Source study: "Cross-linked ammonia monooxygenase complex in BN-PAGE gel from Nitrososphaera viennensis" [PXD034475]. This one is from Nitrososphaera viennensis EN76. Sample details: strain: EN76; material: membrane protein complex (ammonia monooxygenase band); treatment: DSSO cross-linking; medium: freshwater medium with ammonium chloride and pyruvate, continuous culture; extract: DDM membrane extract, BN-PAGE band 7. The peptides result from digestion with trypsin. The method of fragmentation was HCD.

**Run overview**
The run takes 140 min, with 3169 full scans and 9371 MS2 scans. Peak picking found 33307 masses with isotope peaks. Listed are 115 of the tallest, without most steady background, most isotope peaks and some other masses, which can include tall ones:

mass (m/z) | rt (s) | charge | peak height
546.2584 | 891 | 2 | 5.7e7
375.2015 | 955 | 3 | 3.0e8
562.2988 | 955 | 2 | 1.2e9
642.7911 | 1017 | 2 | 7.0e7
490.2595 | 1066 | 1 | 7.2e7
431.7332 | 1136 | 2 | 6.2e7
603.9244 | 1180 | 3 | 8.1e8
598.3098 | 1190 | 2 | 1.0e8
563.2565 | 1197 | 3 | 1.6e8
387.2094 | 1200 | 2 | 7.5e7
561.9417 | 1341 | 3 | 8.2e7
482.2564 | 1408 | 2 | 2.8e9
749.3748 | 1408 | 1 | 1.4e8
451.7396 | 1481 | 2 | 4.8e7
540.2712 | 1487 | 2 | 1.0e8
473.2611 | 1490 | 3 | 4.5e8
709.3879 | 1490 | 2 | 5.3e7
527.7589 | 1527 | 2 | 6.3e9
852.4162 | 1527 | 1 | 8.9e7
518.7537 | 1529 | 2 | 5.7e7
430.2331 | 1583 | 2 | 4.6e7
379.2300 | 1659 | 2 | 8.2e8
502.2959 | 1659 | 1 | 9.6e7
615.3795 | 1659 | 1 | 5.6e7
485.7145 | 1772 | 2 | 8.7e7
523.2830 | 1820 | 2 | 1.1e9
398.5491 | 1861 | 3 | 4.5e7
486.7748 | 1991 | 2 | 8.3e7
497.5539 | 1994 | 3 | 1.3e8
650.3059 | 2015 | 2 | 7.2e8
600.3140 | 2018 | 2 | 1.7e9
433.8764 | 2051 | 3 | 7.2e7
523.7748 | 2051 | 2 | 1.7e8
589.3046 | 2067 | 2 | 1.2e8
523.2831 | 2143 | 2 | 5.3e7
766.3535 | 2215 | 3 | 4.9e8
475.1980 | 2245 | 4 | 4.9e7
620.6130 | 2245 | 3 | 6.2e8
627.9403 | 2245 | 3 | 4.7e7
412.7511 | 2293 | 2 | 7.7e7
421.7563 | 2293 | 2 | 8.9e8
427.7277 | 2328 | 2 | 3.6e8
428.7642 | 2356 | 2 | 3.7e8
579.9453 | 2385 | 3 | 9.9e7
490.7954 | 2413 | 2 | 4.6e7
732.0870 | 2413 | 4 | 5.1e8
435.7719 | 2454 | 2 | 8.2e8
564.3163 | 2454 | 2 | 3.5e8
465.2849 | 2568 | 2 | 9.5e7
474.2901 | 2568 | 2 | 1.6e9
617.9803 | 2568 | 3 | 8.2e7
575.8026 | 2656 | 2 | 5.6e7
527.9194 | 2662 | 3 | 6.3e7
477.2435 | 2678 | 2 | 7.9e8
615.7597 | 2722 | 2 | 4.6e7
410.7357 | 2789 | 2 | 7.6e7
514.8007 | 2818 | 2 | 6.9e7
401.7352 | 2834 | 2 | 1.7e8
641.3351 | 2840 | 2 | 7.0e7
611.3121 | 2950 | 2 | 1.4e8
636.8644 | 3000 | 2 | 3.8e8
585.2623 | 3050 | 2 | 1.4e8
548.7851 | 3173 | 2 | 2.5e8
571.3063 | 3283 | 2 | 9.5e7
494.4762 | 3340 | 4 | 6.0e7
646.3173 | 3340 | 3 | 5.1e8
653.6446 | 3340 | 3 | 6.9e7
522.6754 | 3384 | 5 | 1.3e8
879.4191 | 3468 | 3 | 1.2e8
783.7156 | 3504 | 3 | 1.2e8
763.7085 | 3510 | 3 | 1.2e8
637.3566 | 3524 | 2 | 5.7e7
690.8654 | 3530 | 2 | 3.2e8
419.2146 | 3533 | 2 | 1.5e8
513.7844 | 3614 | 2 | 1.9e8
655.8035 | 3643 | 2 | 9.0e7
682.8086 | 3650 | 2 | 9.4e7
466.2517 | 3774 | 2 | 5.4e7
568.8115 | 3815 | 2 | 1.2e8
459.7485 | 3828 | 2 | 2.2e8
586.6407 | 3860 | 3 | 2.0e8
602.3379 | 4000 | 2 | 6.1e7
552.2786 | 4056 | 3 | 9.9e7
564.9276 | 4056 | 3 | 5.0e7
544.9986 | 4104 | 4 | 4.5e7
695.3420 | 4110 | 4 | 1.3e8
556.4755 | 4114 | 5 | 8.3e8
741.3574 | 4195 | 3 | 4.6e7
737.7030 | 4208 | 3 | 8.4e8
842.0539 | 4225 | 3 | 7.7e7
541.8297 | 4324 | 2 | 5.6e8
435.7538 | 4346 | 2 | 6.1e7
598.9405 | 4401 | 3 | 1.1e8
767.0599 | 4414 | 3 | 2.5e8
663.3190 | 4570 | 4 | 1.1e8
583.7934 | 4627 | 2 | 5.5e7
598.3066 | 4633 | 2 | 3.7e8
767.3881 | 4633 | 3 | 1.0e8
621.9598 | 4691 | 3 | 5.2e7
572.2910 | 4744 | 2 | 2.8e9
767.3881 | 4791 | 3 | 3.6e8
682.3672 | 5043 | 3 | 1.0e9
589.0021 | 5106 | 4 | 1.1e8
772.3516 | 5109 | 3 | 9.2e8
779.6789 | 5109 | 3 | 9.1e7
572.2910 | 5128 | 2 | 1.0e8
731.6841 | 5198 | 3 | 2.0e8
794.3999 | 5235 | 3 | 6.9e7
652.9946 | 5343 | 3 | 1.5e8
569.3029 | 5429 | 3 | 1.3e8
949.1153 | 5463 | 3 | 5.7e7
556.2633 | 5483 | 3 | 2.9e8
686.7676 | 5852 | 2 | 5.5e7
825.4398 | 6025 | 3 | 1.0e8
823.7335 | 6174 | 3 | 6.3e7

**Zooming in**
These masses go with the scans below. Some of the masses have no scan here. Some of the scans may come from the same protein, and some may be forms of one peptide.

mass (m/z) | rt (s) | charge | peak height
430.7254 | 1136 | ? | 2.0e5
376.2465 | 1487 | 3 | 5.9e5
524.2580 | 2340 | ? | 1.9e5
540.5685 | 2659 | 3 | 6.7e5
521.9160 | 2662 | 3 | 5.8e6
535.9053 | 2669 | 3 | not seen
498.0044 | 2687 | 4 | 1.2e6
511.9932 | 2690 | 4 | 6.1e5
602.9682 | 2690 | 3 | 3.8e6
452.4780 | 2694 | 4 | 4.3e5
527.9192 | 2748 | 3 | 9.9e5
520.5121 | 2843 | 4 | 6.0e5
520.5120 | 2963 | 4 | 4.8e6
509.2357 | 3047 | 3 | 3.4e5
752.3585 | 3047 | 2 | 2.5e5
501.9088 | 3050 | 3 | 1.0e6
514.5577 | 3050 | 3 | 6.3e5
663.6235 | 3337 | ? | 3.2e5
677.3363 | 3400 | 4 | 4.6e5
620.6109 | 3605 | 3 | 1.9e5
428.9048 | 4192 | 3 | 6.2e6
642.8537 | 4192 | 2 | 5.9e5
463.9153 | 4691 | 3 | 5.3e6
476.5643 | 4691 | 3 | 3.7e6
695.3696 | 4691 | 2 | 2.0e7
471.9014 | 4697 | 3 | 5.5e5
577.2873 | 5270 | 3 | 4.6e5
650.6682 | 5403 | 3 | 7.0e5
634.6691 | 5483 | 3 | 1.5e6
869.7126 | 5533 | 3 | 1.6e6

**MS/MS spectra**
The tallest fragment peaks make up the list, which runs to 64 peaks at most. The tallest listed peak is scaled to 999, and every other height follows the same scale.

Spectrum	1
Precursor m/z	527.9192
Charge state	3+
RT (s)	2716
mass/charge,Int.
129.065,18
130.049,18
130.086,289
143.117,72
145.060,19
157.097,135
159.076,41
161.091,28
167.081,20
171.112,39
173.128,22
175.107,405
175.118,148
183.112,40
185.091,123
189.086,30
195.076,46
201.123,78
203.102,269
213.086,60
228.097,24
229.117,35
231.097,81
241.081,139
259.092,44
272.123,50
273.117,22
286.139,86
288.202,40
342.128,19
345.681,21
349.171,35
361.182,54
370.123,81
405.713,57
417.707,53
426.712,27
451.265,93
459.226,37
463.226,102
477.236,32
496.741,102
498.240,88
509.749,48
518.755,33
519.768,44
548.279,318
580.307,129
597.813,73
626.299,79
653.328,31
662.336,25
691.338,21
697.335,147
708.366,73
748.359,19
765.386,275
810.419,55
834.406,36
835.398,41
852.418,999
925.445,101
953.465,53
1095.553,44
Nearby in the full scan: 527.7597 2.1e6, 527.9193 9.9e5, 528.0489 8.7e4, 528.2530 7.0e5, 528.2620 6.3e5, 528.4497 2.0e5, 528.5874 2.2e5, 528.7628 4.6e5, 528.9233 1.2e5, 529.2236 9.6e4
Suggested sequence: EEEVGLDLAQHGER
ID confidence: firm, 99%
Fragment ions: y1 = 175.12 | a2 = 231.10 | b2-H2O = 241.08 | b2 = 259.09 | EVG internal = 286.14 | y6++ = 349.17 | y3 = 361.18 | b3-H2O = 370.12 | y7++ = 405.71 | y8++ = 463.23 | y4 = 498.24 | y9++ = 519.77 | y10++ = 548.28 | y11++ = 597.81 | y5 = 626.30 | y12-H2O++ = 653.33 | y12++ = 662.34 | y6 = 697.34 | y7 = 810.42 | y8 = 925.45 | y10 = 1095.55

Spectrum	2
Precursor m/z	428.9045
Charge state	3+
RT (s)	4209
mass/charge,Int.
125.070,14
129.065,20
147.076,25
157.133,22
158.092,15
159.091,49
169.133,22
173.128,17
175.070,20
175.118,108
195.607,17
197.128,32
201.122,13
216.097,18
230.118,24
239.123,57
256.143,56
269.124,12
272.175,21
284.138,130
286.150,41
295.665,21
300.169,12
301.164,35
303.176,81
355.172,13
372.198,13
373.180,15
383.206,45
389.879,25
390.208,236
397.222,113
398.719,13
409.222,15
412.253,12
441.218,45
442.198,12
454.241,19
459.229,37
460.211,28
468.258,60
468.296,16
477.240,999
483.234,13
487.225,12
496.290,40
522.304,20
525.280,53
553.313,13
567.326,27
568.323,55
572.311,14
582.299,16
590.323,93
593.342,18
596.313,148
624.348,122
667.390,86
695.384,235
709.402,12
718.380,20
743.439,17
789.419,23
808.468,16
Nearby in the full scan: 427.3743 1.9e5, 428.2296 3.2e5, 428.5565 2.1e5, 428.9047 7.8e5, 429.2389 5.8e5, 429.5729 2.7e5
Suggested sequence: VPWLAGAISSQR
ID confidence: firm, 99%
Fragment ions: AG internal = 129.07 | SS-CO internal = 147.08 | y1-NH3 = 158.09 | immonium W = 159.09 | a2 = 169.13 | IS-CO internal = 173.13 | SS internal = 175.07 | y1 = 175.12 | y3++ = 195.61 | b2 = 197.13 | IS internal = 201.12 | SQ internal = 216.10 | y4-H2O++ = 230.12 | y4++ = 239.12 | PW-CO internal = 256.14 | WL-CO internal = 272.18 | PW internal = 284.14 | y2-NH3 = 286.15 | y5++ = 295.67 | WL internal = 300.17 | y2 = 303.18 | y3-H2O = 372.20 | y3-NH3 = 373.18 | b3 = 383.21 | y3 = 390.21 | PWL internal = 397.22 | y4-H2O = 459.23 | y4-NH3 = 460.21 | PWLA internal = 468.26 | a4 = 468.30 | y4 = 477.24 | b4 = 496.29 | PWLAG internal = 525.28 | b5 = 567.33 | y5-H2O = 572.31 | y5 = 590.32 | PWLAGA internal = 596.31 | b6 = 624.35 | a7 = 667.39 | b7 = 695.38 | y7 = 718.38 | y8 = 789.42 | b8 = 808.47

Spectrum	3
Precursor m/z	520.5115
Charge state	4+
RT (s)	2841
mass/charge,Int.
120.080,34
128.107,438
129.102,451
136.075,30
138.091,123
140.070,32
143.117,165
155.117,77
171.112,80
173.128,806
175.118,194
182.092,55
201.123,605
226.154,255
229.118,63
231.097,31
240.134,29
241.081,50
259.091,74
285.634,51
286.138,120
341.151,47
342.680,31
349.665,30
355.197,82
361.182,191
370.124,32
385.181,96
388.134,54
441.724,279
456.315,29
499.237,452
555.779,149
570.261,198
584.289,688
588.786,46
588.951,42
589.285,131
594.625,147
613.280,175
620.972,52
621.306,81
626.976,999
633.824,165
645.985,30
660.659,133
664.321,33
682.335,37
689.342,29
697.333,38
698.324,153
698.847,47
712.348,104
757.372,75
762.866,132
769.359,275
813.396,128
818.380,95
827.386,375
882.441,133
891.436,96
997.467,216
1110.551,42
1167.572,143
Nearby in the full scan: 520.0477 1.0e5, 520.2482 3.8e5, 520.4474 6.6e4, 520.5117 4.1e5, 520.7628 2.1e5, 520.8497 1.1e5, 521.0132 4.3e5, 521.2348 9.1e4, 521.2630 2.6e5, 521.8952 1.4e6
Suggested sequence: not identified

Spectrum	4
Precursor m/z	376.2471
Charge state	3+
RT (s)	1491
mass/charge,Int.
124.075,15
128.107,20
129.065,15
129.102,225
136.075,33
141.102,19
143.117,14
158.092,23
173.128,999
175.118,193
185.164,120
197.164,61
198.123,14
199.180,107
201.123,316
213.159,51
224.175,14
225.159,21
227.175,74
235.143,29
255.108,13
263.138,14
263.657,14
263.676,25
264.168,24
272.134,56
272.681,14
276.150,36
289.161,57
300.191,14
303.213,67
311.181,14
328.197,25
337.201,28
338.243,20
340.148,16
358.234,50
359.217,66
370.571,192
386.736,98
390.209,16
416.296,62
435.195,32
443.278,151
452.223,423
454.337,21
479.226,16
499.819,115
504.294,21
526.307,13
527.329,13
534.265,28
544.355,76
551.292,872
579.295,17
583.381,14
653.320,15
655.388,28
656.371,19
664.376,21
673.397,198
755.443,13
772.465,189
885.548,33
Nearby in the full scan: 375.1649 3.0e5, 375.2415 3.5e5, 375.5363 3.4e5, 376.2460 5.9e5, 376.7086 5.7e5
Suggested sequence: KLLVEQIKR
ID confidence: firm, 99%
Fragment ions: y1-NH3 = 158.09 | y1 = 175.12 | b2-H2O = 224.18 | b2-NH3 = 225.16 | y4-NH3++ = 264.17 | y4++ = 272.68 | y2 = 303.21 | y5-H2O++ = 328.20 | y5++ = 337.20 | b3-NH3 = 338.24 | prec-NH3+++ = 370.57 | y6++ = 386.74 | y3 = 416.30 | y7++ = 443.28 | b4 = 454.34 | y8++ = 499.82 | y4-NH3 = 527.33 | y4 = 544.36 | b5 = 583.38 | y5-H2O = 655.39 | y5-NH3 = 656.37 | y5 = 673.40 | y6-NH3 = 755.44 | y6 = 772.47 | y7 = 885.55

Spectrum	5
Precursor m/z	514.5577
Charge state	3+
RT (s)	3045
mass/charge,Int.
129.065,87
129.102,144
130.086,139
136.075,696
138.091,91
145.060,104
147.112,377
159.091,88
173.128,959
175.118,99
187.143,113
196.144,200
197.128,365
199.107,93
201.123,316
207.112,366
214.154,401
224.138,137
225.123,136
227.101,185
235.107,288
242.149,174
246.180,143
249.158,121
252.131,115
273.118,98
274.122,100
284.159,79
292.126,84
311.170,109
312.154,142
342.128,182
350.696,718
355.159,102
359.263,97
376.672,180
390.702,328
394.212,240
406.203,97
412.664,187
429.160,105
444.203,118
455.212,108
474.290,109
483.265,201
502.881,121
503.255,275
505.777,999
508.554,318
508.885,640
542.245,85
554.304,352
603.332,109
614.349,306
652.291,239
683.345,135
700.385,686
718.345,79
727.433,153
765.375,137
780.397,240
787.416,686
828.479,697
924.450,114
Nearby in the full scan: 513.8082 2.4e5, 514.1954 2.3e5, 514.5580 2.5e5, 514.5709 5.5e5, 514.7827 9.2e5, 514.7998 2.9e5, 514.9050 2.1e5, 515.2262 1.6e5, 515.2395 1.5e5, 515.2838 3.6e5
Suggested sequence: QSIWVGDTNPGSSR with a calcium ion in place of two protons (+37.947 Da); the site is not settled
ID confidence: speculative, 35%
Other contenders: another sequence or form, fair, 65%
Fragment ions: immonium W = 159.09 | y1 = 175.12 | y5++ = 252.13 | b3-H2O = 311.17 | b3-NH3 = 312.15 | y4 = 406.20 | y5 = 503.26 | prec-H2O+++ = 508.55 | prec-NH3+++ = 508.89 | y7 = 718.35

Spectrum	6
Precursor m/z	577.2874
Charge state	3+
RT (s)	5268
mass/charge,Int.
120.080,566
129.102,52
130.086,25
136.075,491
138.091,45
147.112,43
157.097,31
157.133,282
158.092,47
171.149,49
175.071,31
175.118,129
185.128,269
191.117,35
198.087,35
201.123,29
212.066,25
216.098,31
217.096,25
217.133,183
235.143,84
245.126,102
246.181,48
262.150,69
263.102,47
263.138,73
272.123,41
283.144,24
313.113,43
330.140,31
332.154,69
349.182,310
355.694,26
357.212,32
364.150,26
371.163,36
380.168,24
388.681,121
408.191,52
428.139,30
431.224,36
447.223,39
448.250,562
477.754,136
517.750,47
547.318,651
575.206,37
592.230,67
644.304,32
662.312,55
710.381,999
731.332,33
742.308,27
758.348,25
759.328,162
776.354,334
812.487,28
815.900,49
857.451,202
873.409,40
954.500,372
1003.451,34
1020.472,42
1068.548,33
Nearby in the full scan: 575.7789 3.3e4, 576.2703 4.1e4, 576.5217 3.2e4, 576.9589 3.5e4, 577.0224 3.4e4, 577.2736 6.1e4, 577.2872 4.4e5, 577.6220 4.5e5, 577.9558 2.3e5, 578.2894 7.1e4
Suggested sequence: LAFDTNNPFYVVSSR
ID confidence: firm, 99%
Fragment ions: immonium F = 120.08 | immonium Y = 136.08 | a2 = 157.13 | y1-NH3 = 158.09 | SS internal = 175.07 | y1 = 175.12 | b2 = 185.13 | TN-H2O internal = 198.09 | TN internal = 216.10 | YV-CO internal = 235.14 | y2-NH3 = 245.13 | y2 = 262.15 | FD internal = 263.10 | YV internal = 263.14 | TNN internal = 330.14 | y3-NH3 = 332.15 | y3 = 349.18 | y6++ = 355.69 | FDT internal = 364.15 | PFY internal = 408.19 | y4-NH3 = 431.22 | b4 = 447.22 | y4 = 448.25 | y8++ = 477.75 | y5 = 547.32 | b6-H2O = 644.30 | b6 = 662.31 | y6 = 710.38 | b7-H2O = 758.35 | b7-NH3 = 759.33 | b7 = 776.35 | y7 = 857.45 | b8 = 873.41 | y8 = 954.50 | b9-NH3 = 1003.45 | b9 = 1020.47 | y9 = 1068.55

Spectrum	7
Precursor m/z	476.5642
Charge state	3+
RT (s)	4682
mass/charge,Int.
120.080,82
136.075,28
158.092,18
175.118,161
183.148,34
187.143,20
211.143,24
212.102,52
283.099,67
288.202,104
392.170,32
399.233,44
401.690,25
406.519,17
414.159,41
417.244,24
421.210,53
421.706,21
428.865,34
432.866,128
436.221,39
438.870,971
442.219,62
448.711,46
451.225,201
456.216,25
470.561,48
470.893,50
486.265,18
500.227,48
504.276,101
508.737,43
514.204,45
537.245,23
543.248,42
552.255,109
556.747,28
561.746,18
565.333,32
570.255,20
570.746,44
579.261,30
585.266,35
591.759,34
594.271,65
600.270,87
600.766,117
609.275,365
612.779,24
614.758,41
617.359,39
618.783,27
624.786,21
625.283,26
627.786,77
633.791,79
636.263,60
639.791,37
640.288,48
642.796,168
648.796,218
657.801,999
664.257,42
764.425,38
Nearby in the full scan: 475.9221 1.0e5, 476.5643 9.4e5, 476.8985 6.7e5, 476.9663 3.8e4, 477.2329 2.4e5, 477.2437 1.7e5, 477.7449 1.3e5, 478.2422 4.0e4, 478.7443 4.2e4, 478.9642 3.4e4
Suggested sequence: LPNSDVFLSEIR + a calcium ion in place of two protons (+37.947 Da) (site open)
ID confidence: good, 90%
Fragment ions: immonium F = 120.08 | y1-NH3 = 158.09 | y1 = 175.12 | a2 = 183.15 | b2 = 211.14 | PN internal = 212.10 | y2 = 288.20 | y3-H2O = 399.23 | y10+++ = 406.52 | y3 = 417.24 | y11+++ = 438.87 | prec-H2O+++ = 470.56 | prec-NH3+++ = 470.89 | y4-H2O = 486.27 | y8-NH3++ = 500.23 | y4 = 504.28 | y8++ = 508.74 | y9-H2O++ = 543.25 | y9++ = 552.26 | y10-H2O++ = 600.27 | y10-NH3++ = 600.77 | y10++ = 609.28 | y5 = 617.36 | a6 = 636.26 | y11-H2O++ = 648.80 | y11++ = 657.80 | b6 = 664.26 | y6 = 764.43

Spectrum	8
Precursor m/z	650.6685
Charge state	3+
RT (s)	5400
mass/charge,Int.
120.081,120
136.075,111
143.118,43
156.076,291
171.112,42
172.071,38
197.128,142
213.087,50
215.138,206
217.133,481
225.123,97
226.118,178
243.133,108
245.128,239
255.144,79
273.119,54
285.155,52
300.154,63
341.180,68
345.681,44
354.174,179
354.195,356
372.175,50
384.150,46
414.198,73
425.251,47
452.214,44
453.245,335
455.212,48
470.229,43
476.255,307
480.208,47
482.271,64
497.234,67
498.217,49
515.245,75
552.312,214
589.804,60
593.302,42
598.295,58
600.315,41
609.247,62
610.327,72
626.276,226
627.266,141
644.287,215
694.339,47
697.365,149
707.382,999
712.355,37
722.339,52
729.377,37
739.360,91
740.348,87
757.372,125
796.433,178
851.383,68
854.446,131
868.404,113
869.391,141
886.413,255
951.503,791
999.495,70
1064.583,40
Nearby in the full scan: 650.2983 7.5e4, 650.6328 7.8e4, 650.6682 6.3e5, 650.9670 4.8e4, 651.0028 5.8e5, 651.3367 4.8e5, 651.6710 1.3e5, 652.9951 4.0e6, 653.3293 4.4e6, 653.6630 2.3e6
Suggested sequence: ELETNGIEIPFPQQVVH
ID confidence: firm, 99%
Fragment ions: immonium F = 120.08 | GI-CO internal = 143.12 | y1 = 156.08 | GI internal = 171.11 | NG internal = 172.07 | a2 = 215.14 | PF-CO internal = 217.13 | b2-H2O = 225.12 | PQ internal = 226.12 | b2 = 243.13 | PF internal = 245.13 | y2 = 255.14 | TNG internal = 273.12 | NGI internal = 285.16 | GIE internal = 300.15 | y6-NH3++ = 345.68 | PQQ internal = 354.17 | y6++ = 354.20 | b3 = 372.18 | NGIE internal = 414.20 | PQQV internal = 453.25 | b4-H2O = 455.21 | y8++ = 476.26 | y4 = 482.27 | PQQVV internal = 552.31 | y5-NH3 = 593.30 | PFPQQ internal = 598.30 | y5 = 610.33 | b6-H2O = 626.28 | b6-NH3 = 627.27 | b6 = 644.29 | PFPQQV internal = 697.37 | y6 = 707.38 | a7 = 729.38 | b7-H2O = 739.36 | b7-NH3 = 740.35 | b7 = 757.37 | y7 = 854.45 | b8-H2O = 868.40 | b8-NH3 = 869.39 | b8 = 886.41 | y8 = 951.50 | b9 = 999.50 | y9 = 1064.58

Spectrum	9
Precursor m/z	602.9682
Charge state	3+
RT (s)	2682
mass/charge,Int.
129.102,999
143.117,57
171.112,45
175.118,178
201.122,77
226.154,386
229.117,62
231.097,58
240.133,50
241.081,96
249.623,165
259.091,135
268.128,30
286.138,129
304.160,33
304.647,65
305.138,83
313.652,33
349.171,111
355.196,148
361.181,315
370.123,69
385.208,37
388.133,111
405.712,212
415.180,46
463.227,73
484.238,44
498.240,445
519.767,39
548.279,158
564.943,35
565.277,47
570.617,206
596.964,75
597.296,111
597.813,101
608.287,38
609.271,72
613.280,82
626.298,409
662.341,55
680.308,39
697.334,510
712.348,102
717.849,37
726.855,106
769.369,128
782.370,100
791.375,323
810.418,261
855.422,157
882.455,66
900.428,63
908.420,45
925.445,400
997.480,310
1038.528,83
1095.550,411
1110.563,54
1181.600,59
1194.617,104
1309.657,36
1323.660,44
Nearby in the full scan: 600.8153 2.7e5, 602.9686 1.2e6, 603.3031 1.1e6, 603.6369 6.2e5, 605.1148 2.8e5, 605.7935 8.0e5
Relative to scan 1, this peptide measures about 225.15 Da heavier. Recurring here: that scan's y7, y7++, y8, y8++, y9++, y10, y10++ and y11++. Moved by the same mass: scan 1's b2 to 484.24 (b4 here).
Suggested sequence: PKEEEVGLDLAQHGER
ID confidence: firm, 99%
Fragment ions: GL-CO internal = 143.12 | GL internal = 171.11 | y1 = 175.12 | EV-CO internal = 201.12 | b2 = 226.15 | EV internal = 229.12 | EE-CO internal = 231.10 | EE-H2O internal = 241.08 | y4++ = 249.62 | EE internal = 259.09 | EVG-H2O internal = 268.13 | EVG internal = 286.14 | y2 = 304.16 | y5-H2O++ = 304.65 | y5-NH3++ = 305.14 | y5++ = 313.65 | y6++ = 349.17 | b3 = 355.20 | y3 = 361.18 | EEE-H2O internal = 370.12 | VGLD internal = 385.21 | EEE internal = 388.13 | y7++ = 405.71 | EEVG internal = 415.18 | y8++ = 463.23 | b4 = 484.24 | y4 = 498.24 | y9++ = 519.77 | y10++ = 548.28 | y15+++ = 570.62 | prec-H2O+++ = 596.96 | prec-NH3+++ = 597.30 | y11++ = 597.81 | y5-H2O = 608.29 | y5-NH3 = 609.27 | b5 = 613.28 | y5 = 626.30 | y6-NH3 = 680.31 | y6 = 697.33 | b6 = 712.35 | y13-H2O++ = 717.85 | y13++ = 726.86 | b7 = 769.37 | y14-H2O++ = 782.37 | y14++ = 791.38 | y7 = 810.42 | y15++ = 855.42 | b8 = 882.46 | y8-NH3 = 908.42 | y8 = 925.45 | b9 = 997.48 | y9 = 1038.53 | y10 = 1095.55 | b10 = 1110.56 | b11 = 1181.60 | y11 = 1194.62 | b12 = 1309.66 | y12 = 1323.66

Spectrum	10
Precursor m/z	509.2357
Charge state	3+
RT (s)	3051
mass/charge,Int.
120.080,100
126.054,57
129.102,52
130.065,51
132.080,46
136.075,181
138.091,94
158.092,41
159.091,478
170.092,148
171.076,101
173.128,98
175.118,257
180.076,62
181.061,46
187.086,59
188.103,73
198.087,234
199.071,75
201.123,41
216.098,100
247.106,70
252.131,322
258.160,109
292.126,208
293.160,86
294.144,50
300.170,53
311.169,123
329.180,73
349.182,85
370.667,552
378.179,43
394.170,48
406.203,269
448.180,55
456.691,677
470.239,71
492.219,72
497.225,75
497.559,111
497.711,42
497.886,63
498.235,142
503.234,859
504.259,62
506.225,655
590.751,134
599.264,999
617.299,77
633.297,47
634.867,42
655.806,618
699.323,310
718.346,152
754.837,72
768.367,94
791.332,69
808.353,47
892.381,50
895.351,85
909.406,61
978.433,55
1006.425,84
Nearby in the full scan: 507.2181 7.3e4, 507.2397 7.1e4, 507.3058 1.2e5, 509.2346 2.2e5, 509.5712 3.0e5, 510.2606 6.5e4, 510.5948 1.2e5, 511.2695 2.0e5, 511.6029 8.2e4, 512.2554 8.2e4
Suggested sequence: QSIWVGDTNPGSSR with a sodium ion in place of a proton (+21.982 Da) (unlocalised)
ID confidence: good, 90%
Fragment ions: y1-NH3 = 158.09 | immonium W = 159.09 | SI-CO internal = 173.13 | y1 = 175.12 | a2 = 188.10 | b2-H2O = 198.09 | b2-NH3 = 199.07 | SI internal = 201.12 | b2 = 216.10 | y5++ = 252.13 | IW internal = 300.17 | b3-H2O = 311.17 | b3 = 329.18 | y3 = 349.18 | y4 = 406.20 | y9-NH3++ = 448.18 | y9++ = 456.69 | y10-NH3++ = 497.71 | b4-NH3 = 498.24 | prec-H2O+++ = 503.23 | y10++ = 506.23 | y11-NH3++ = 590.75 | y11++ = 599.26 | y6 = 617.30 | y12++ = 655.81 | y13++ = 699.32 | y7 = 718.35 | b7-NH3 = 791.33 | b7 = 808.35 | b8-NH3 = 892.38 | y9-NH3 = 895.35 | b8 = 909.41 | b9-NH3 = 1006.43

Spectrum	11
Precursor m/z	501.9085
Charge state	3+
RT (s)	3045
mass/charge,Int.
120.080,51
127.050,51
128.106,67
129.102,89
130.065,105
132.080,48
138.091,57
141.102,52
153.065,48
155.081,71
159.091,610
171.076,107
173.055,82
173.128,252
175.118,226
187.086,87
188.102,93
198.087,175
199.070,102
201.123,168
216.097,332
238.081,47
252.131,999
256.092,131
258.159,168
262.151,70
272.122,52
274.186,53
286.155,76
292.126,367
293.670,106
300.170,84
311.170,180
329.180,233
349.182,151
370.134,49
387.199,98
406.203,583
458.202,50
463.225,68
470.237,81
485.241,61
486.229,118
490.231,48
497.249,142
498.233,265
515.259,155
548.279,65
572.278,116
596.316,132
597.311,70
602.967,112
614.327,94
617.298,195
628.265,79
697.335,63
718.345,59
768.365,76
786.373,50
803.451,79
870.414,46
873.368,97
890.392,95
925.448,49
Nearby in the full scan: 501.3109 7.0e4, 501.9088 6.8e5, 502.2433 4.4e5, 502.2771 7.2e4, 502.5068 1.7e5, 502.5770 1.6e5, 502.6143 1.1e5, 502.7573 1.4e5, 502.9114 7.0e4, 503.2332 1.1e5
Compared with scan 10, this peptide measures about 21.98 Da lighter. Recurring here: scan 10's b2, b3, y1, y3, y4, y5++, y6 and y7. Moved by the same mass: scan 10's b7 to 786.37.
Suggested sequence: QSIWVGDTNPGSSR
ID confidence: firm, 99%
Fragment ions: PG internal = 155.08 | immonium W = 159.09 | GD internal = 173.06 | SI-CO internal = 173.13 | y1 = 175.12 | a2 = 188.10 | b2-H2O = 198.09 | b2-NH3 = 199.07 | SI internal = 201.12 | b2 = 216.10 | y5++ = 252.13 | WV-CO internal = 258.16 | y2 = 262.15 | VGD internal = 272.12 | WV internal = 286.16 | IW internal = 300.17 | b3-H2O = 311.17 | b3 = 329.18 | y3 = 349.18 | SIW internal = 387.20 | y4 = 406.20 | WVGD internal = 458.20 | y5-H2O = 485.24 | y5-NH3 = 486.23 | b4-H2O = 497.25 | b4-NH3 = 498.23 | b4 = 515.26 | b5-H2O = 596.32 | b5 = 614.33 | y6 = 617.30 | y7 = 718.35 | b7-H2O = 768.37 | b7 = 786.37 | y9-NH3 = 873.37 | y9 = 890.39

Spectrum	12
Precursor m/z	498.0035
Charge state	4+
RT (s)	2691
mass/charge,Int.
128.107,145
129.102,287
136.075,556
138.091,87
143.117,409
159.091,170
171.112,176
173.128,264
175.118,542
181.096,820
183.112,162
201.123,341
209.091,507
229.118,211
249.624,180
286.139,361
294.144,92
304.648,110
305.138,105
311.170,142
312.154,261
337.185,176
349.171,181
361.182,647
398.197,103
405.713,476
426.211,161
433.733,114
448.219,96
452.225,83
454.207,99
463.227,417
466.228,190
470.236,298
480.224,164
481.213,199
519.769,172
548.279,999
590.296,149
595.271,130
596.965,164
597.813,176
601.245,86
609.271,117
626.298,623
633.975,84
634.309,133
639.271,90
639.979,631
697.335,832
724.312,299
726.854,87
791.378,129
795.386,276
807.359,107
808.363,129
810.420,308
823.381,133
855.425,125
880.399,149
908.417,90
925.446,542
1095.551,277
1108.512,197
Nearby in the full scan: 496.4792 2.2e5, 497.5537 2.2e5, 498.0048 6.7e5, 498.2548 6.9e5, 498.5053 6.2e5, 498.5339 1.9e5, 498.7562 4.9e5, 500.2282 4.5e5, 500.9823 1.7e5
Suggested sequence: no confident match

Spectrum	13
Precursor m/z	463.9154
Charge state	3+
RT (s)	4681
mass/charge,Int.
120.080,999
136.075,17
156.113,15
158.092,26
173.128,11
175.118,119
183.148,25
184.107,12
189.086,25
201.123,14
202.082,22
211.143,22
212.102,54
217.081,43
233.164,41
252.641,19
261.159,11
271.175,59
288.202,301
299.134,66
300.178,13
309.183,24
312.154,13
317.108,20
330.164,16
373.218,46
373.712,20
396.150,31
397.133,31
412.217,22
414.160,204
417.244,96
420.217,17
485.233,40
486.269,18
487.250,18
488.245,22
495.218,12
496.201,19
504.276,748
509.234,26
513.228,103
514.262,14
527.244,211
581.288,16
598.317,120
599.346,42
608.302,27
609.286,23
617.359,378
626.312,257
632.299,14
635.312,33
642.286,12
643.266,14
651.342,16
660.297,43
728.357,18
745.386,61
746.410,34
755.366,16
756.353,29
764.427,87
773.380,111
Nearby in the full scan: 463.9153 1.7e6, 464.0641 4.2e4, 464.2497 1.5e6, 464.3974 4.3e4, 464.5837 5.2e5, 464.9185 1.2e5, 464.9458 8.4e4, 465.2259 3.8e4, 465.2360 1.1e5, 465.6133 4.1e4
Compared with scan 7, the neutral mass is about 37.95 Da lighter. The peaks in common include that scan's b2, y1, y2, y3, y4, y5 and y6. Moved by the same mass: that scan's b6 to 626.31.
Suggested sequence: LPNSDVFLSEIR
ID confidence: firm, 99%
Fragment ions: immonium F = 120.08 | y1-NH3 = 158.09 | LS-CO internal = 173.13 | y1 = 175.12 | a2 = 183.15 | PN-CO internal = 184.11 | SE-CO internal = 189.09 | LS internal = 201.12 | NS internal = 202.08 | b2 = 211.14 | PN internal = 212.10 | SE internal = 217.08 | FL-CO internal = 233.16 | y4++ = 252.64 | FL internal = 261.16 | y2-NH3 = 271.18 | y2 = 288.20 | PNS internal = 299.13 | y5-H2O++ = 300.18 | y5++ = 309.18 | LSE-H2O internal = 312.15 | NSD internal = 317.11 | LSE internal = 330.16 | y6-H2O++ = 373.71 | b4 = 412.22 | PNSD internal = 414.16 | y3 = 417.24 | y4-H2O = 486.27 | y4-NH3 = 487.25 | y4 = 504.28 | b5-H2O = 509.23 | PNSDV internal = 513.23 | b5 = 527.24 | a6 = 598.32 | y5-H2O = 599.35 | b6-H2O = 608.30 | b6-NH3 = 609.29 | y5 = 617.36 | b6 = 626.31 | PNSDVF internal = 660.30 | a7 = 745.39 | y6-H2O = 746.41 | b7-H2O = 755.37 | b7-NH3 = 756.35 | y6 = 764.43 | b7 = 773.38

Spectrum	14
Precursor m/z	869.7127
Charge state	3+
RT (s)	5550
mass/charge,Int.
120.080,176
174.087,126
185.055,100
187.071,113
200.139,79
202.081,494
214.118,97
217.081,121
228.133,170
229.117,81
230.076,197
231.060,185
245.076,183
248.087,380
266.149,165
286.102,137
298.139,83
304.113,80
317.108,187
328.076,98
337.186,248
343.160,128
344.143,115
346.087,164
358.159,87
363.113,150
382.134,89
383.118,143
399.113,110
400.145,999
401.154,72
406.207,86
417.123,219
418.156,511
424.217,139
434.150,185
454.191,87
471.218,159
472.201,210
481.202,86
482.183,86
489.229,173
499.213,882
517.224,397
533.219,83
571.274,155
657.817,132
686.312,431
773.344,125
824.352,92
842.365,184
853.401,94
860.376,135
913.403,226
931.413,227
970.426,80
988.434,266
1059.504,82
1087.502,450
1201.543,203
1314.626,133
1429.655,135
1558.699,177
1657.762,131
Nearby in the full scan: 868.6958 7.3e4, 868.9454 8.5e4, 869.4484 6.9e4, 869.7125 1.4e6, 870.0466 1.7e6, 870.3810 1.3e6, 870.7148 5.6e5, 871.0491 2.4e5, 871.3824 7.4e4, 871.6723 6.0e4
Suggested sequence: NSDTVPPAASFDSSAGVNLDEVADND
ID confidence: good, 90%
Fragment ions: immonium F = 120.08 | a2 = 174.09 | b2-NH3 = 185.06 | AD internal = 187.07 | NL-CO internal = 200.14 | b2 = 202.08 | VN internal = 214.12 | DT internal = 217.08 | NL internal = 228.13 | LD internal = 229.12 | y2-H2O = 230.08 | y2-NH3 = 231.06 | DE internal = 245.08 | y2 = 248.09 | PPA internal = 266.15 | SDT-H2O internal = 286.10 | SDT internal = 304.11 | b3 = 317.11 | PPAA internal = 337.19 | NLD internal = 343.16 | DEV internal = 344.14 | y3-NH3 = 346.09 | LDE internal = 358.16 | y3 = 363.11 | b4-H2O = 400.15 | y4-NH3 = 417.12 | b4 = 418.16 | PPAAS internal = 424.22 | y4 = 434.15 | NLDE internal = 472.20 | a5 = 489.23 | b5-H2O = 499.21 | b5 = 517.22 | y5 = 533.22 | b9 = 853.40 | a11 = 1059.50 | b11 = 1087.50

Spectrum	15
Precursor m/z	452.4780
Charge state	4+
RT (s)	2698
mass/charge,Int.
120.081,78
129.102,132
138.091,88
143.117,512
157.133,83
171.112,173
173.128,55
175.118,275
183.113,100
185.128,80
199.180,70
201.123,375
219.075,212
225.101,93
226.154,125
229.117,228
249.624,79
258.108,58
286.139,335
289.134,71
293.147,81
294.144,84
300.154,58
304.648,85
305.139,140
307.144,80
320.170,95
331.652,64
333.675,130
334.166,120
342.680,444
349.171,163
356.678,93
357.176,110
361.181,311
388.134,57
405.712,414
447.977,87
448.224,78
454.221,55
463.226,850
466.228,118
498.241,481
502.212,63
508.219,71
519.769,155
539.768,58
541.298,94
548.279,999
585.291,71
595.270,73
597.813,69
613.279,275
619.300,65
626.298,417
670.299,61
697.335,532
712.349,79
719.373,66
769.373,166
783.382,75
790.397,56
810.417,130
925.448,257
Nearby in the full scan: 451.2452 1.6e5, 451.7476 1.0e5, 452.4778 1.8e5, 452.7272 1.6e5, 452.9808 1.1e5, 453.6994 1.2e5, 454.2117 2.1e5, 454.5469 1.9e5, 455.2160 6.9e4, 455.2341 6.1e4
The same neutral mass as scan 9, at another charge and at about the same time. Recurring here: that scan's y6++, y7, y7++, y8, y8++, y9++, y10++ and y11++.
Suggested sequence: PKEEEVGLDLAQHGER
ID confidence: firm, 99%
Fragment ions: GL-CO internal = 143.12 | LA-CO internal = 157.13 | GL internal = 171.11 | y1 = 175.12 | LA internal = 185.13 | EV-CO internal = 201.12 | b2 = 226.15 | EV internal = 229.12 | y4++ = 249.62 | EVG internal = 286.14 | DLA internal = 300.15 | y5-H2O++ = 304.65 | y5-NH3++ = 305.14 | b5++ = 307.14 | y6++ = 349.17 | b6++ = 356.68 | y3 = 361.18 | EEE internal = 388.13 | y7++ = 405.71 | prec-H2O++++ = 447.98 | prec-NH3++++ = 448.22 | y8-H2O++ = 454.22 | y8++ = 463.23 | b4-H2O = 466.23 | y4 = 498.24 | y9++ = 519.77 | y10-NH3++ = 539.77 | y10++ = 548.28 | b5-H2O = 595.27 | y11++ = 597.81 | b5 = 613.28 | y5 = 626.30 | y6 = 697.34 | b6 = 712.35 | b7 = 769.37 | y7 = 810.42 | y8 = 925.45

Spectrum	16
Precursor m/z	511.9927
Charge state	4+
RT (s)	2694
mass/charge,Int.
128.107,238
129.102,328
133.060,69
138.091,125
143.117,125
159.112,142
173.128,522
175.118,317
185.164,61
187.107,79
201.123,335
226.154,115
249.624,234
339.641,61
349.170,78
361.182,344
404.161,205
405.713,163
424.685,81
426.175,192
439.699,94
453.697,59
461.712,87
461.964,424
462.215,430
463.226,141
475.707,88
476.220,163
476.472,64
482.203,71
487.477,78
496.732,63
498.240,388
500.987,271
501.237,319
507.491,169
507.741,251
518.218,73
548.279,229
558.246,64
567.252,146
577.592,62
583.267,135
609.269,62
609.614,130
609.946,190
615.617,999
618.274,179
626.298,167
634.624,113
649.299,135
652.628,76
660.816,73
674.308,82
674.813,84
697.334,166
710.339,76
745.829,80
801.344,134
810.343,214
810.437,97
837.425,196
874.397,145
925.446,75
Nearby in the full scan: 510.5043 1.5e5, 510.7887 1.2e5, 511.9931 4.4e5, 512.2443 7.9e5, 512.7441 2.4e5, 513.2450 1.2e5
Against scan 15, the neutral mass is about 238.06 Da heavier. Recurring here: scan 15's y4++, y5, y6, y6++, y7++, y8, y8++ and y10++. Shifted by that mass, divided by the ion's charge: scan 15's b5++ to 426.18 (b7++ here), b6++ to 475.71 (b8++ here).
Suggested sequence: VTPKEEEVGLDLAQHGER plus a calcium ion in place of two protons (+37.947 Da), site not determined
ID confidence: good, 90%
Fragment ions: a2 = 173.13 | y1 = 175.12 | b2 = 201.12 | PK internal = 226.15 | y4++ = 249.62 | y6++ = 349.17 | y3 = 361.18 | y7++ = 405.71 | b7++ = 426.18 | y16++++ = 461.96 | y16++++ M+1 = 462.22 | y8++ = 463.23 | b8++ = 475.71 | y4 = 498.24 | prec-H2O++++ = 507.49 | prec-NH3++++ = 507.74 | y10++ = 548.28 | y15+++ = 583.27 | y5-NH3 = 609.27 | y16+++ = 615.62 | b11++ = 618.27 | y5 = 626.30 | y17+++ = 649.30 | b12++ = 674.81 | y6 = 697.33 | b13++ = 710.34 | y13++ = 745.83 | y14-H2O++ = 801.34 | y14++ = 810.34 | y15++ = 874.40 | y8 = 925.45

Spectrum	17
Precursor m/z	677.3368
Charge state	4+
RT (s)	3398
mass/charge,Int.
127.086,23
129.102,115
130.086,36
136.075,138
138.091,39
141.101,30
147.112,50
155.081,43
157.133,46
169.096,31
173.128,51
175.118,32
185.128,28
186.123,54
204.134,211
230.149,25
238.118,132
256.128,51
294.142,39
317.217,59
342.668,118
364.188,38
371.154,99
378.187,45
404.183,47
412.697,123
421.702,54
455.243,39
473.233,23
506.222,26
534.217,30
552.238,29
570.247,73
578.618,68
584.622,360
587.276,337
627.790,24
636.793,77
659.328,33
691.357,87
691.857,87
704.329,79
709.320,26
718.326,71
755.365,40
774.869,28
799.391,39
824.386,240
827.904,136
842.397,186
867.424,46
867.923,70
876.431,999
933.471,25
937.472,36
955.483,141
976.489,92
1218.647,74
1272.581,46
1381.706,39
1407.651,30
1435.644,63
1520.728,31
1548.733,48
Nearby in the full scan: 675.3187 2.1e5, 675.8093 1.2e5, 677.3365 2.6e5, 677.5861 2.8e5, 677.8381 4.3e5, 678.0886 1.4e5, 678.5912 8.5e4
Suggested sequence: TKGDANPASIPGTDYPIREENYIGK
ID confidence: firm, 99%
Fragment ions: PG-CO internal = 127.09 | y1-H2O = 129.10 | y1-NH3 = 130.09 | immonium Y = 136.08 | PA-CO internal = 141.10 | y1 = 147.11 | PG internal = 155.08 | PA internal = 169.10 | y2-H2O = 186.12 | y2 = 204.13 | b2 = 230.15 | PAS-H2O internal = 238.12 | PAS internal = 256.13 | b6++ = 294.14 | y3 = 317.22 | b7++ = 342.67 | PGTD internal = 371.15 | b8++ = 378.19 | b9-H2O++ = 412.70 | b9++ = 421.70 | b5 = 473.23 | PGTDY internal = 534.22 | b6-NH3 = 570.25 | y15+++ = 584.62 | b6 = 587.28 | y11++ = 691.36 | y11++ M+1 = 691.86 | b8 = 755.37 | y13++ = 799.39 | b9-H2O = 824.39 | y14++ = 827.90 | b9 = 842.40 | y15-H2O++ = 867.42 | y15-NH3++ = 867.92 | y15++ = 876.43 | b10-H2O = 937.47 | b10 = 955.48 | y17++ = 976.49 | y10 = 1218.65 | y11 = 1381.71

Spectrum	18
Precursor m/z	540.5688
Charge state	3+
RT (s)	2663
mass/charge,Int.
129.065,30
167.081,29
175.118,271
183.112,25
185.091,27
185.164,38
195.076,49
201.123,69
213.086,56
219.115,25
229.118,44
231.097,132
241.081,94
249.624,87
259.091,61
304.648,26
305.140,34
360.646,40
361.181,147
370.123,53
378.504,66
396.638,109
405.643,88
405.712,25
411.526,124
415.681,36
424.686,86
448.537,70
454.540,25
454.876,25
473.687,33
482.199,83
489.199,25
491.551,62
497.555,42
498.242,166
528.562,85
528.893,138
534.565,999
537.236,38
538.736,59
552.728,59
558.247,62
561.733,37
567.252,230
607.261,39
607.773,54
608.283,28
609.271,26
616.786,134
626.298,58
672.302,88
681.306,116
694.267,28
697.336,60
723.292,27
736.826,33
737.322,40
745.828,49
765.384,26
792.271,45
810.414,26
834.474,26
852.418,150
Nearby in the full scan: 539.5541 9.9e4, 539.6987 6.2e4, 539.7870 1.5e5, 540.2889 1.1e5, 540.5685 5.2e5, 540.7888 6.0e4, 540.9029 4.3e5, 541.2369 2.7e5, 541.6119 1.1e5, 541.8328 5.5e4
Compared with scan 1, the neutral mass is about 37.95 Da heavier. Shared peaks include scan 1's b2, y1, y3, y4, y5, y6, y7 and y7++. Shifted by that mass, divided by the ion's charge: that scan's y8++ to 482.20, y9++ to 538.74, y10++ to 567.25, y11++ to 616.79, y12++ to 681.31.
Suggested sequence: EEEVGLDLAQHGER, carrying a calcium ion in place of two protons (+37.947 Da) at an undetermined site
ID confidence: good, 90%
Fragment ions: y1 = 175.12 | EV-CO internal = 201.12 | EV internal = 229.12 | a2 = 231.10 | b2-H2O = 241.08 | y4++ = 249.62 | b2 = 259.09 | y5-H2O++ = 304.65 | y5-NH3++ = 305.14 | y3 = 361.18 | b3-H2O = 370.12 | y7++ = 405.71 | y11+++ = 411.53 | y12+++ = 454.54 | y12+++ M+1 = 454.88 | y8-NH3++ = 473.69 | y8++ = 482.20 | y13+++ = 497.56 | y4 = 498.24 | prec-H2O+++ = 534.57 | y9++ = 538.74 | y10-H2O++ = 558.25 | y10++ = 567.25 | y5-H2O = 608.28 | y5-NH3 = 609.27 | y11++ = 616.79 | y5 = 626.30 | y12-H2O++ = 672.30 | y12++ = 681.31 | y6 = 697.34 | b13++ = 723.29 | y13-H2O++ = 736.83 | y13-NH3++ = 737.32 | y13++ = 745.83 | b7-H2O = 792.27 | y7 = 810.41

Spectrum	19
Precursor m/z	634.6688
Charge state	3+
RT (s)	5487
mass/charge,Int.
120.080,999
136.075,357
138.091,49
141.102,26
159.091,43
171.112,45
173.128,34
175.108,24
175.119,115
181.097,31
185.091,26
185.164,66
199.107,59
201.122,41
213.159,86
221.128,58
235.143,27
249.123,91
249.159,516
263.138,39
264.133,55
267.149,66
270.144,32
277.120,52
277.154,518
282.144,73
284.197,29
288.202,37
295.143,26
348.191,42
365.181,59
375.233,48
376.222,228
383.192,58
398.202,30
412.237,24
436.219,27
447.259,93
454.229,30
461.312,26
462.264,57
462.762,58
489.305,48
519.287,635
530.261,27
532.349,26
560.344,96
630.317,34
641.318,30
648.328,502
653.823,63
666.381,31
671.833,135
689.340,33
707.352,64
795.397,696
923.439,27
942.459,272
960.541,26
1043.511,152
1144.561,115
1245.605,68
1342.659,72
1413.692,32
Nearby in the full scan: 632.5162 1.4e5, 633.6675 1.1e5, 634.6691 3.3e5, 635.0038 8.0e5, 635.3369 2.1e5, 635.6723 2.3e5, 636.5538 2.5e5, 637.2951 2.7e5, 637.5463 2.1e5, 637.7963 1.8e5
Suggested sequence: LYVIAPTTTFFEGSSIR
ID confidence: firm, 99%
Fragment ions: immonium F = 120.08 | immonium Y = 136.08 | PT-CO internal = 171.11 | SI-CO internal = 173.13 | y1 = 175.12 | PT-H2O internal = 181.10 | VI-CO internal = 185.16 | PT internal = 199.11 | SI internal = 201.12 | VI internal = 213.16 | TF-CO internal = 221.13 | YV-CO internal = 235.14 | TF internal = 249.12 | a2 = 249.16 | YV internal = 263.14 | FF-CO internal = 267.15 | APT internal = 270.14 | FE internal = 277.12 | b2 = 277.15 | VIA internal = 284.20 | y2 = 288.20 | FF internal = 295.14 | y3 = 375.23 | b3 = 376.22 | y7++ = 398.20 | YVIA internal = 447.26 | a4 = 461.31 | y4 = 462.26 | b4 = 489.31 | y5 = 519.29 | a5 = 532.35 | b5 = 560.34 | y6-H2O = 630.32 | y6 = 648.33 | y12++ = 671.83 | y13++ = 707.35 | y7 = 795.40 | y8 = 942.46 | b9 = 960.54 | y9 = 1043.51 | y10 = 1144.56 | y11 = 1245.61 | y12 = 1342.66 | y13 = 1413.69

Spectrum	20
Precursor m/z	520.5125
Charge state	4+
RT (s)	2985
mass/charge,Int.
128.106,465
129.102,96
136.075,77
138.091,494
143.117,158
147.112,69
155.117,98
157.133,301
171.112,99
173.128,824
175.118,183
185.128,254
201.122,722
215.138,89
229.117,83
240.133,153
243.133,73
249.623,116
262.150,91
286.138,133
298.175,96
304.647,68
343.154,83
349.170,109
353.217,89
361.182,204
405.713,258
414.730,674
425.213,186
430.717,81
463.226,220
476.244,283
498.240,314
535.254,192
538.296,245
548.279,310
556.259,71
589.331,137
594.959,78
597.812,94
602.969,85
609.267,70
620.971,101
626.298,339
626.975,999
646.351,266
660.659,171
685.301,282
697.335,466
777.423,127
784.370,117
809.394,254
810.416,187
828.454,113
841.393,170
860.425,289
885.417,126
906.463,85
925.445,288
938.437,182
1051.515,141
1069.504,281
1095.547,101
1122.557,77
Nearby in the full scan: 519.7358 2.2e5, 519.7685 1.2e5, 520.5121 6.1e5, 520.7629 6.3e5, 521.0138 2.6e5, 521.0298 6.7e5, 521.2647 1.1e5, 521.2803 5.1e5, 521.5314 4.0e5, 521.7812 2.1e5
Against scan 16, this peptide measures about 34.08 Da heavier. Recurring here: scan 16's y4++, y5, y6, y6++, y7++, y8, y8++ and y10++. Shifted by that mass, divided by the ion's charge: that scan's y16+++ to 626.98, y17+++ to 660.66.
Suggested sequence: VTPK[+72.0211]EEEVGLDLAQHGER
ID confidence: fair, 65%
Other contenders: another sequence or form, speculative, 35%
Fragment ions: GL-CO internal = 143.12 | LA-CO internal = 157.13 | GL internal = 171.11 | a2 = 173.13 | y1 = 175.12 | LA internal = 185.13 | b2 = 201.12 | EV internal = 229.12 | y4++ = 249.62 | EVG internal = 286.14 | b3 = 298.18 | y5-H2O++ = 304.65 | y6++ = 349.17 | y3 = 361.18 | y7++ = 405.71 | y8++ = 463.23 | y4 = 498.24 | y10++ = 548.28 | PK[+72.0211]EE internal = 556.26 | y11++ = 597.81 | y5-NH3 = 609.27 | y5 = 626.30 | y16+++ = 626.98 | y17+++ = 660.66 | PK[+72.0211]EEE internal = 685.30 | y6 = 697.34 | PK[+72.0211]EEEV internal = 784.37 | y7 = 810.42 | b7 = 885.42 | y8 = 925.45 | y10 = 1095.55

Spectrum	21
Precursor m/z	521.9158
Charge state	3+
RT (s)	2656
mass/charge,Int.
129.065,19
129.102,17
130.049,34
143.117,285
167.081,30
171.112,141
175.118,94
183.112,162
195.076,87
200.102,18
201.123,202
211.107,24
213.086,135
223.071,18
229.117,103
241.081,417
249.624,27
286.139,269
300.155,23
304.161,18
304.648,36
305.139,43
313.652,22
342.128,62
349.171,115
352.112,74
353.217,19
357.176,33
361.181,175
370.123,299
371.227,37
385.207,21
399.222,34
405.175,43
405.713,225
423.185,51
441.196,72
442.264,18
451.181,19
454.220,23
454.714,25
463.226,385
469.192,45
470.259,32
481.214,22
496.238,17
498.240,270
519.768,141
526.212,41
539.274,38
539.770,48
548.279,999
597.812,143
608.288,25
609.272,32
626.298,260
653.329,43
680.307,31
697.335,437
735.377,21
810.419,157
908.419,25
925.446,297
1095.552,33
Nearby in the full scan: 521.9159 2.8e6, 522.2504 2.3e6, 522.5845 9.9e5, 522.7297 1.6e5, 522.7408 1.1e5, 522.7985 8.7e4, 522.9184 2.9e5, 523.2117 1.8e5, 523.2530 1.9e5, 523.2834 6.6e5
Compared with scan 1, the neutral mass is about 18.01 Da lighter. Shared peaks include that scan's y7, y7++, y8, y8++, y9++, y10, y10++ and y11++. Shifted by that mass, divided by the ion's charge: scan 1's y12++ to 653.33.
Suggested sequence: EEE[-18.0106]VGLDLAQHGER
ID confidence: tentative, 50%
Other contenders: EE[-18.0106]EVGLDLAQHGER, speculative, 25%; E[-18.0106]EEVGLDLAQHGER, speculative, 15%
The peaks do not settle the modification site.
Fragment ions for the leading candidate: GL-CO internal = 143.12 | GL internal = 171.11 | y1 = 175.12 | E[-18.0106]V-CO internal = 183.11 | AQ internal = 200.10 | LD-CO internal = 201.12 | E[-18.0106]V internal = 211.11 | LD internal = 229.12 | b2-H2O = 241.08 | y4++ = 249.62 | GLD internal = 286.14 | DLA internal = 300.16 | y2 = 304.16 | y5-H2O++ = 304.65 | y5-NH3++ = 305.14 | y5++ = 313.65 | a3 = 342.13 | y6++ = 349.17 | b3-H2O = 352.11 | y3 = 361.18 | b3 = 370.12 | VGLD internal = 385.21 | GLDL internal = 399.22 | y7++ = 405.71 | a4 = 441.20 | b4-H2O = 451.18 | y8-H2O++ = 454.22 | y8-NH3++ = 454.71 | y8++ = 463.23 | b4 = 469.19 | y4-NH3 = 481.21 | y4 = 498.24 | y9++ = 519.77 | b5 = 526.21 | y10-H2O++ = 539.27 | y10-NH3++ = 539.77 | y10++ = 548.28 | y11++ = 597.81 | y5-H2O = 608.29 | y5-NH3 = 609.27 | y5 = 626.30 | y12++ = 653.33 | y6-NH3 = 680.31 | y6 = 697.34 | y7 = 810.42 | y8-NH3 = 908.42 | y8 = 925.45 | y10 = 1095.55

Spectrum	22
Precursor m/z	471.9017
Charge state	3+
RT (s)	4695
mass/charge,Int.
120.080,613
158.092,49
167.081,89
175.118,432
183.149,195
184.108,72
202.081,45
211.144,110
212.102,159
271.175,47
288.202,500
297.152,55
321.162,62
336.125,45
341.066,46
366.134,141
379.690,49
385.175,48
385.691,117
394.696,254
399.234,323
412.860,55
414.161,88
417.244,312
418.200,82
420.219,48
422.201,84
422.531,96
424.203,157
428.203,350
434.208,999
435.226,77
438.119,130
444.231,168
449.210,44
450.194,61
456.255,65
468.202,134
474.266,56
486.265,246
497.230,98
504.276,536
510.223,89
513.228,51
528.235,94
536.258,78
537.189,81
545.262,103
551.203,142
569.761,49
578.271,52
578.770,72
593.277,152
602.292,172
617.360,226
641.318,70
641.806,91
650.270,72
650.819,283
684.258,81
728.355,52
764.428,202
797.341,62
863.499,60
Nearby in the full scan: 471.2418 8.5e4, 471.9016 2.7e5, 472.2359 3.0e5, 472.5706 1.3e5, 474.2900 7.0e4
Suggested sequence: unidentified

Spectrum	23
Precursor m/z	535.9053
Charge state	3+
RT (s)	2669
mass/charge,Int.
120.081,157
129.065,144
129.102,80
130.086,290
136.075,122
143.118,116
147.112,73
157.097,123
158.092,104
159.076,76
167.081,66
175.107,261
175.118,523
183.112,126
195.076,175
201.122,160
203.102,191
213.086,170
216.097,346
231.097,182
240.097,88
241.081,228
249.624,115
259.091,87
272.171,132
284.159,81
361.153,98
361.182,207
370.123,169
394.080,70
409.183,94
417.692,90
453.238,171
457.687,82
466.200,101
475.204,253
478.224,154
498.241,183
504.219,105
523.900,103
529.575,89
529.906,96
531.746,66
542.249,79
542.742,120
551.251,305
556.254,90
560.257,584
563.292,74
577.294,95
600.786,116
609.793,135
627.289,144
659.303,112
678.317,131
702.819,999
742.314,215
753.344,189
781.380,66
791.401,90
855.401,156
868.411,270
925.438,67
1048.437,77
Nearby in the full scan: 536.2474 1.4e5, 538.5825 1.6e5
Suggested sequence: none found

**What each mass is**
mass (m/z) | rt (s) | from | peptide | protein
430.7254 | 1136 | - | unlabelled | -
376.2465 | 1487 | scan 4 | KLLVEQIKR | mscS
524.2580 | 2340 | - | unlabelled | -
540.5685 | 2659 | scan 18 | EEEVGLDLAQHGER with a calcium ion in place of two protons (+37.947 Da) (unlocalised) | amt1
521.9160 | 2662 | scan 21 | EEE[-18.0106]VGLDLAQHGER (site uncertain) | amt1
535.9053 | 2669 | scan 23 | unlabelled | -
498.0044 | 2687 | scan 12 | unlabelled | -
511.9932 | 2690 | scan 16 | VTPKEEEVGLDLAQHGER with a calcium ion in place of two protons (+37.947 Da); the site is not settled | amt1
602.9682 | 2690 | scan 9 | PKEEEVGLDLAQHGER | amt1
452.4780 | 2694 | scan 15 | PKEEEVGLDLAQHGER | amt1
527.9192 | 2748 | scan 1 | EEEVGLDLAQHGER | amt1
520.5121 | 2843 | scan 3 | unlabelled | -
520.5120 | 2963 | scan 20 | VTPK[+72.0211]EEEVGLDLAQHGER (uncertain) | amt1, if the peptide is right
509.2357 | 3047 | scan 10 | QSIWVGDTNPGSSR with a sodium ion in place of a proton (+21.982 Da); the site is not settled | Copper resistance protein CopC/CopD (A0A060HR63)
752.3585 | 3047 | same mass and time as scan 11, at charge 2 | QSIWVGDTNPGSSR | Copper resistance protein CopC/CopD (A0A060HR63)
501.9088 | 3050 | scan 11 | QSIWVGDTNPGSSR | Copper resistance protein CopC/CopD (A0A060HR63)
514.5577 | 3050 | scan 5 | QSIWVGDTNPGSSR, carrying a calcium ion in place of two protons (+37.947 Da) at an undetermined site (only a guess) | Copper resistance protein CopC/CopD (A0A060HR63), if the peptide is right
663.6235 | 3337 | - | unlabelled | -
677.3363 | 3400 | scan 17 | TKGDANPASIPGTDYPIREENYIGK | Putative signal peptidase I (A0A060HR70)
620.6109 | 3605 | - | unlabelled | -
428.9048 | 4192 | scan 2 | VPWLAGAISSQR | Copper resistance protein CopC/CopD (A0A060HR63)
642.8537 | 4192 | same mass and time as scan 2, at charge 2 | VPWLAGAISSQR | Copper resistance protein CopC/CopD (A0A060HR63)
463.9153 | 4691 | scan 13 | LPNSDVFLSEIR | mscS
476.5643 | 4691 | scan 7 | LPNSDVFLSEIR and a calcium ion in place of two protons (+37.947 Da), position not fixed by the fragments | mscS
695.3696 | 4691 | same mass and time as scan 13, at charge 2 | LPNSDVFLSEIR | mscS
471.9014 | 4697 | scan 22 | unlabelled | -
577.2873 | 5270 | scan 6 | LAFDTNNPFYVVSSR | Putative signal peptidase I (A0A060HR70)
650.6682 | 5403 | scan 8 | ELETNGIEIPFPQQVVH | mscS
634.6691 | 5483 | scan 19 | LYVIAPTTTFFEGSSIR | ABC efflux transporter, FtsX-domain permease protein (A0A060HPR4)
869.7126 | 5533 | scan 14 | NSDTVPPAASFDSSAGVNLDEVADND | mscS

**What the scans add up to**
- Scans 1, 9, 15, 16, 18 and 21: 3 peptides of Ammonium transporter (amt1, A0A060HFT5). These scans cover residues 480-497 of its 502 residues. Scan 20 may belong here too.
- Scans 2, 10 and 11: 2 peptides of Copper resistance protein CopC/CopD (NVIE_014310, A0A060HR63). These scans cover residues 186-197 and 630-643 of its 988 residues. Scan 5 may belong here too.
- Scans 4, 7, 8, 13 and 14: 4 peptides of Putative mechanosensitive ion channel MscS (mscS, A0A060HKT3). These scans cover residues 165-176, 251-276 and 293-318 of its 318 residues.
- Scans 6 and 17: 2 peptides of Putative signal peptidase I (NVIE_017480, A0A060HR70). These scans cover residues 30-44 and 104-128 of its 188 residues.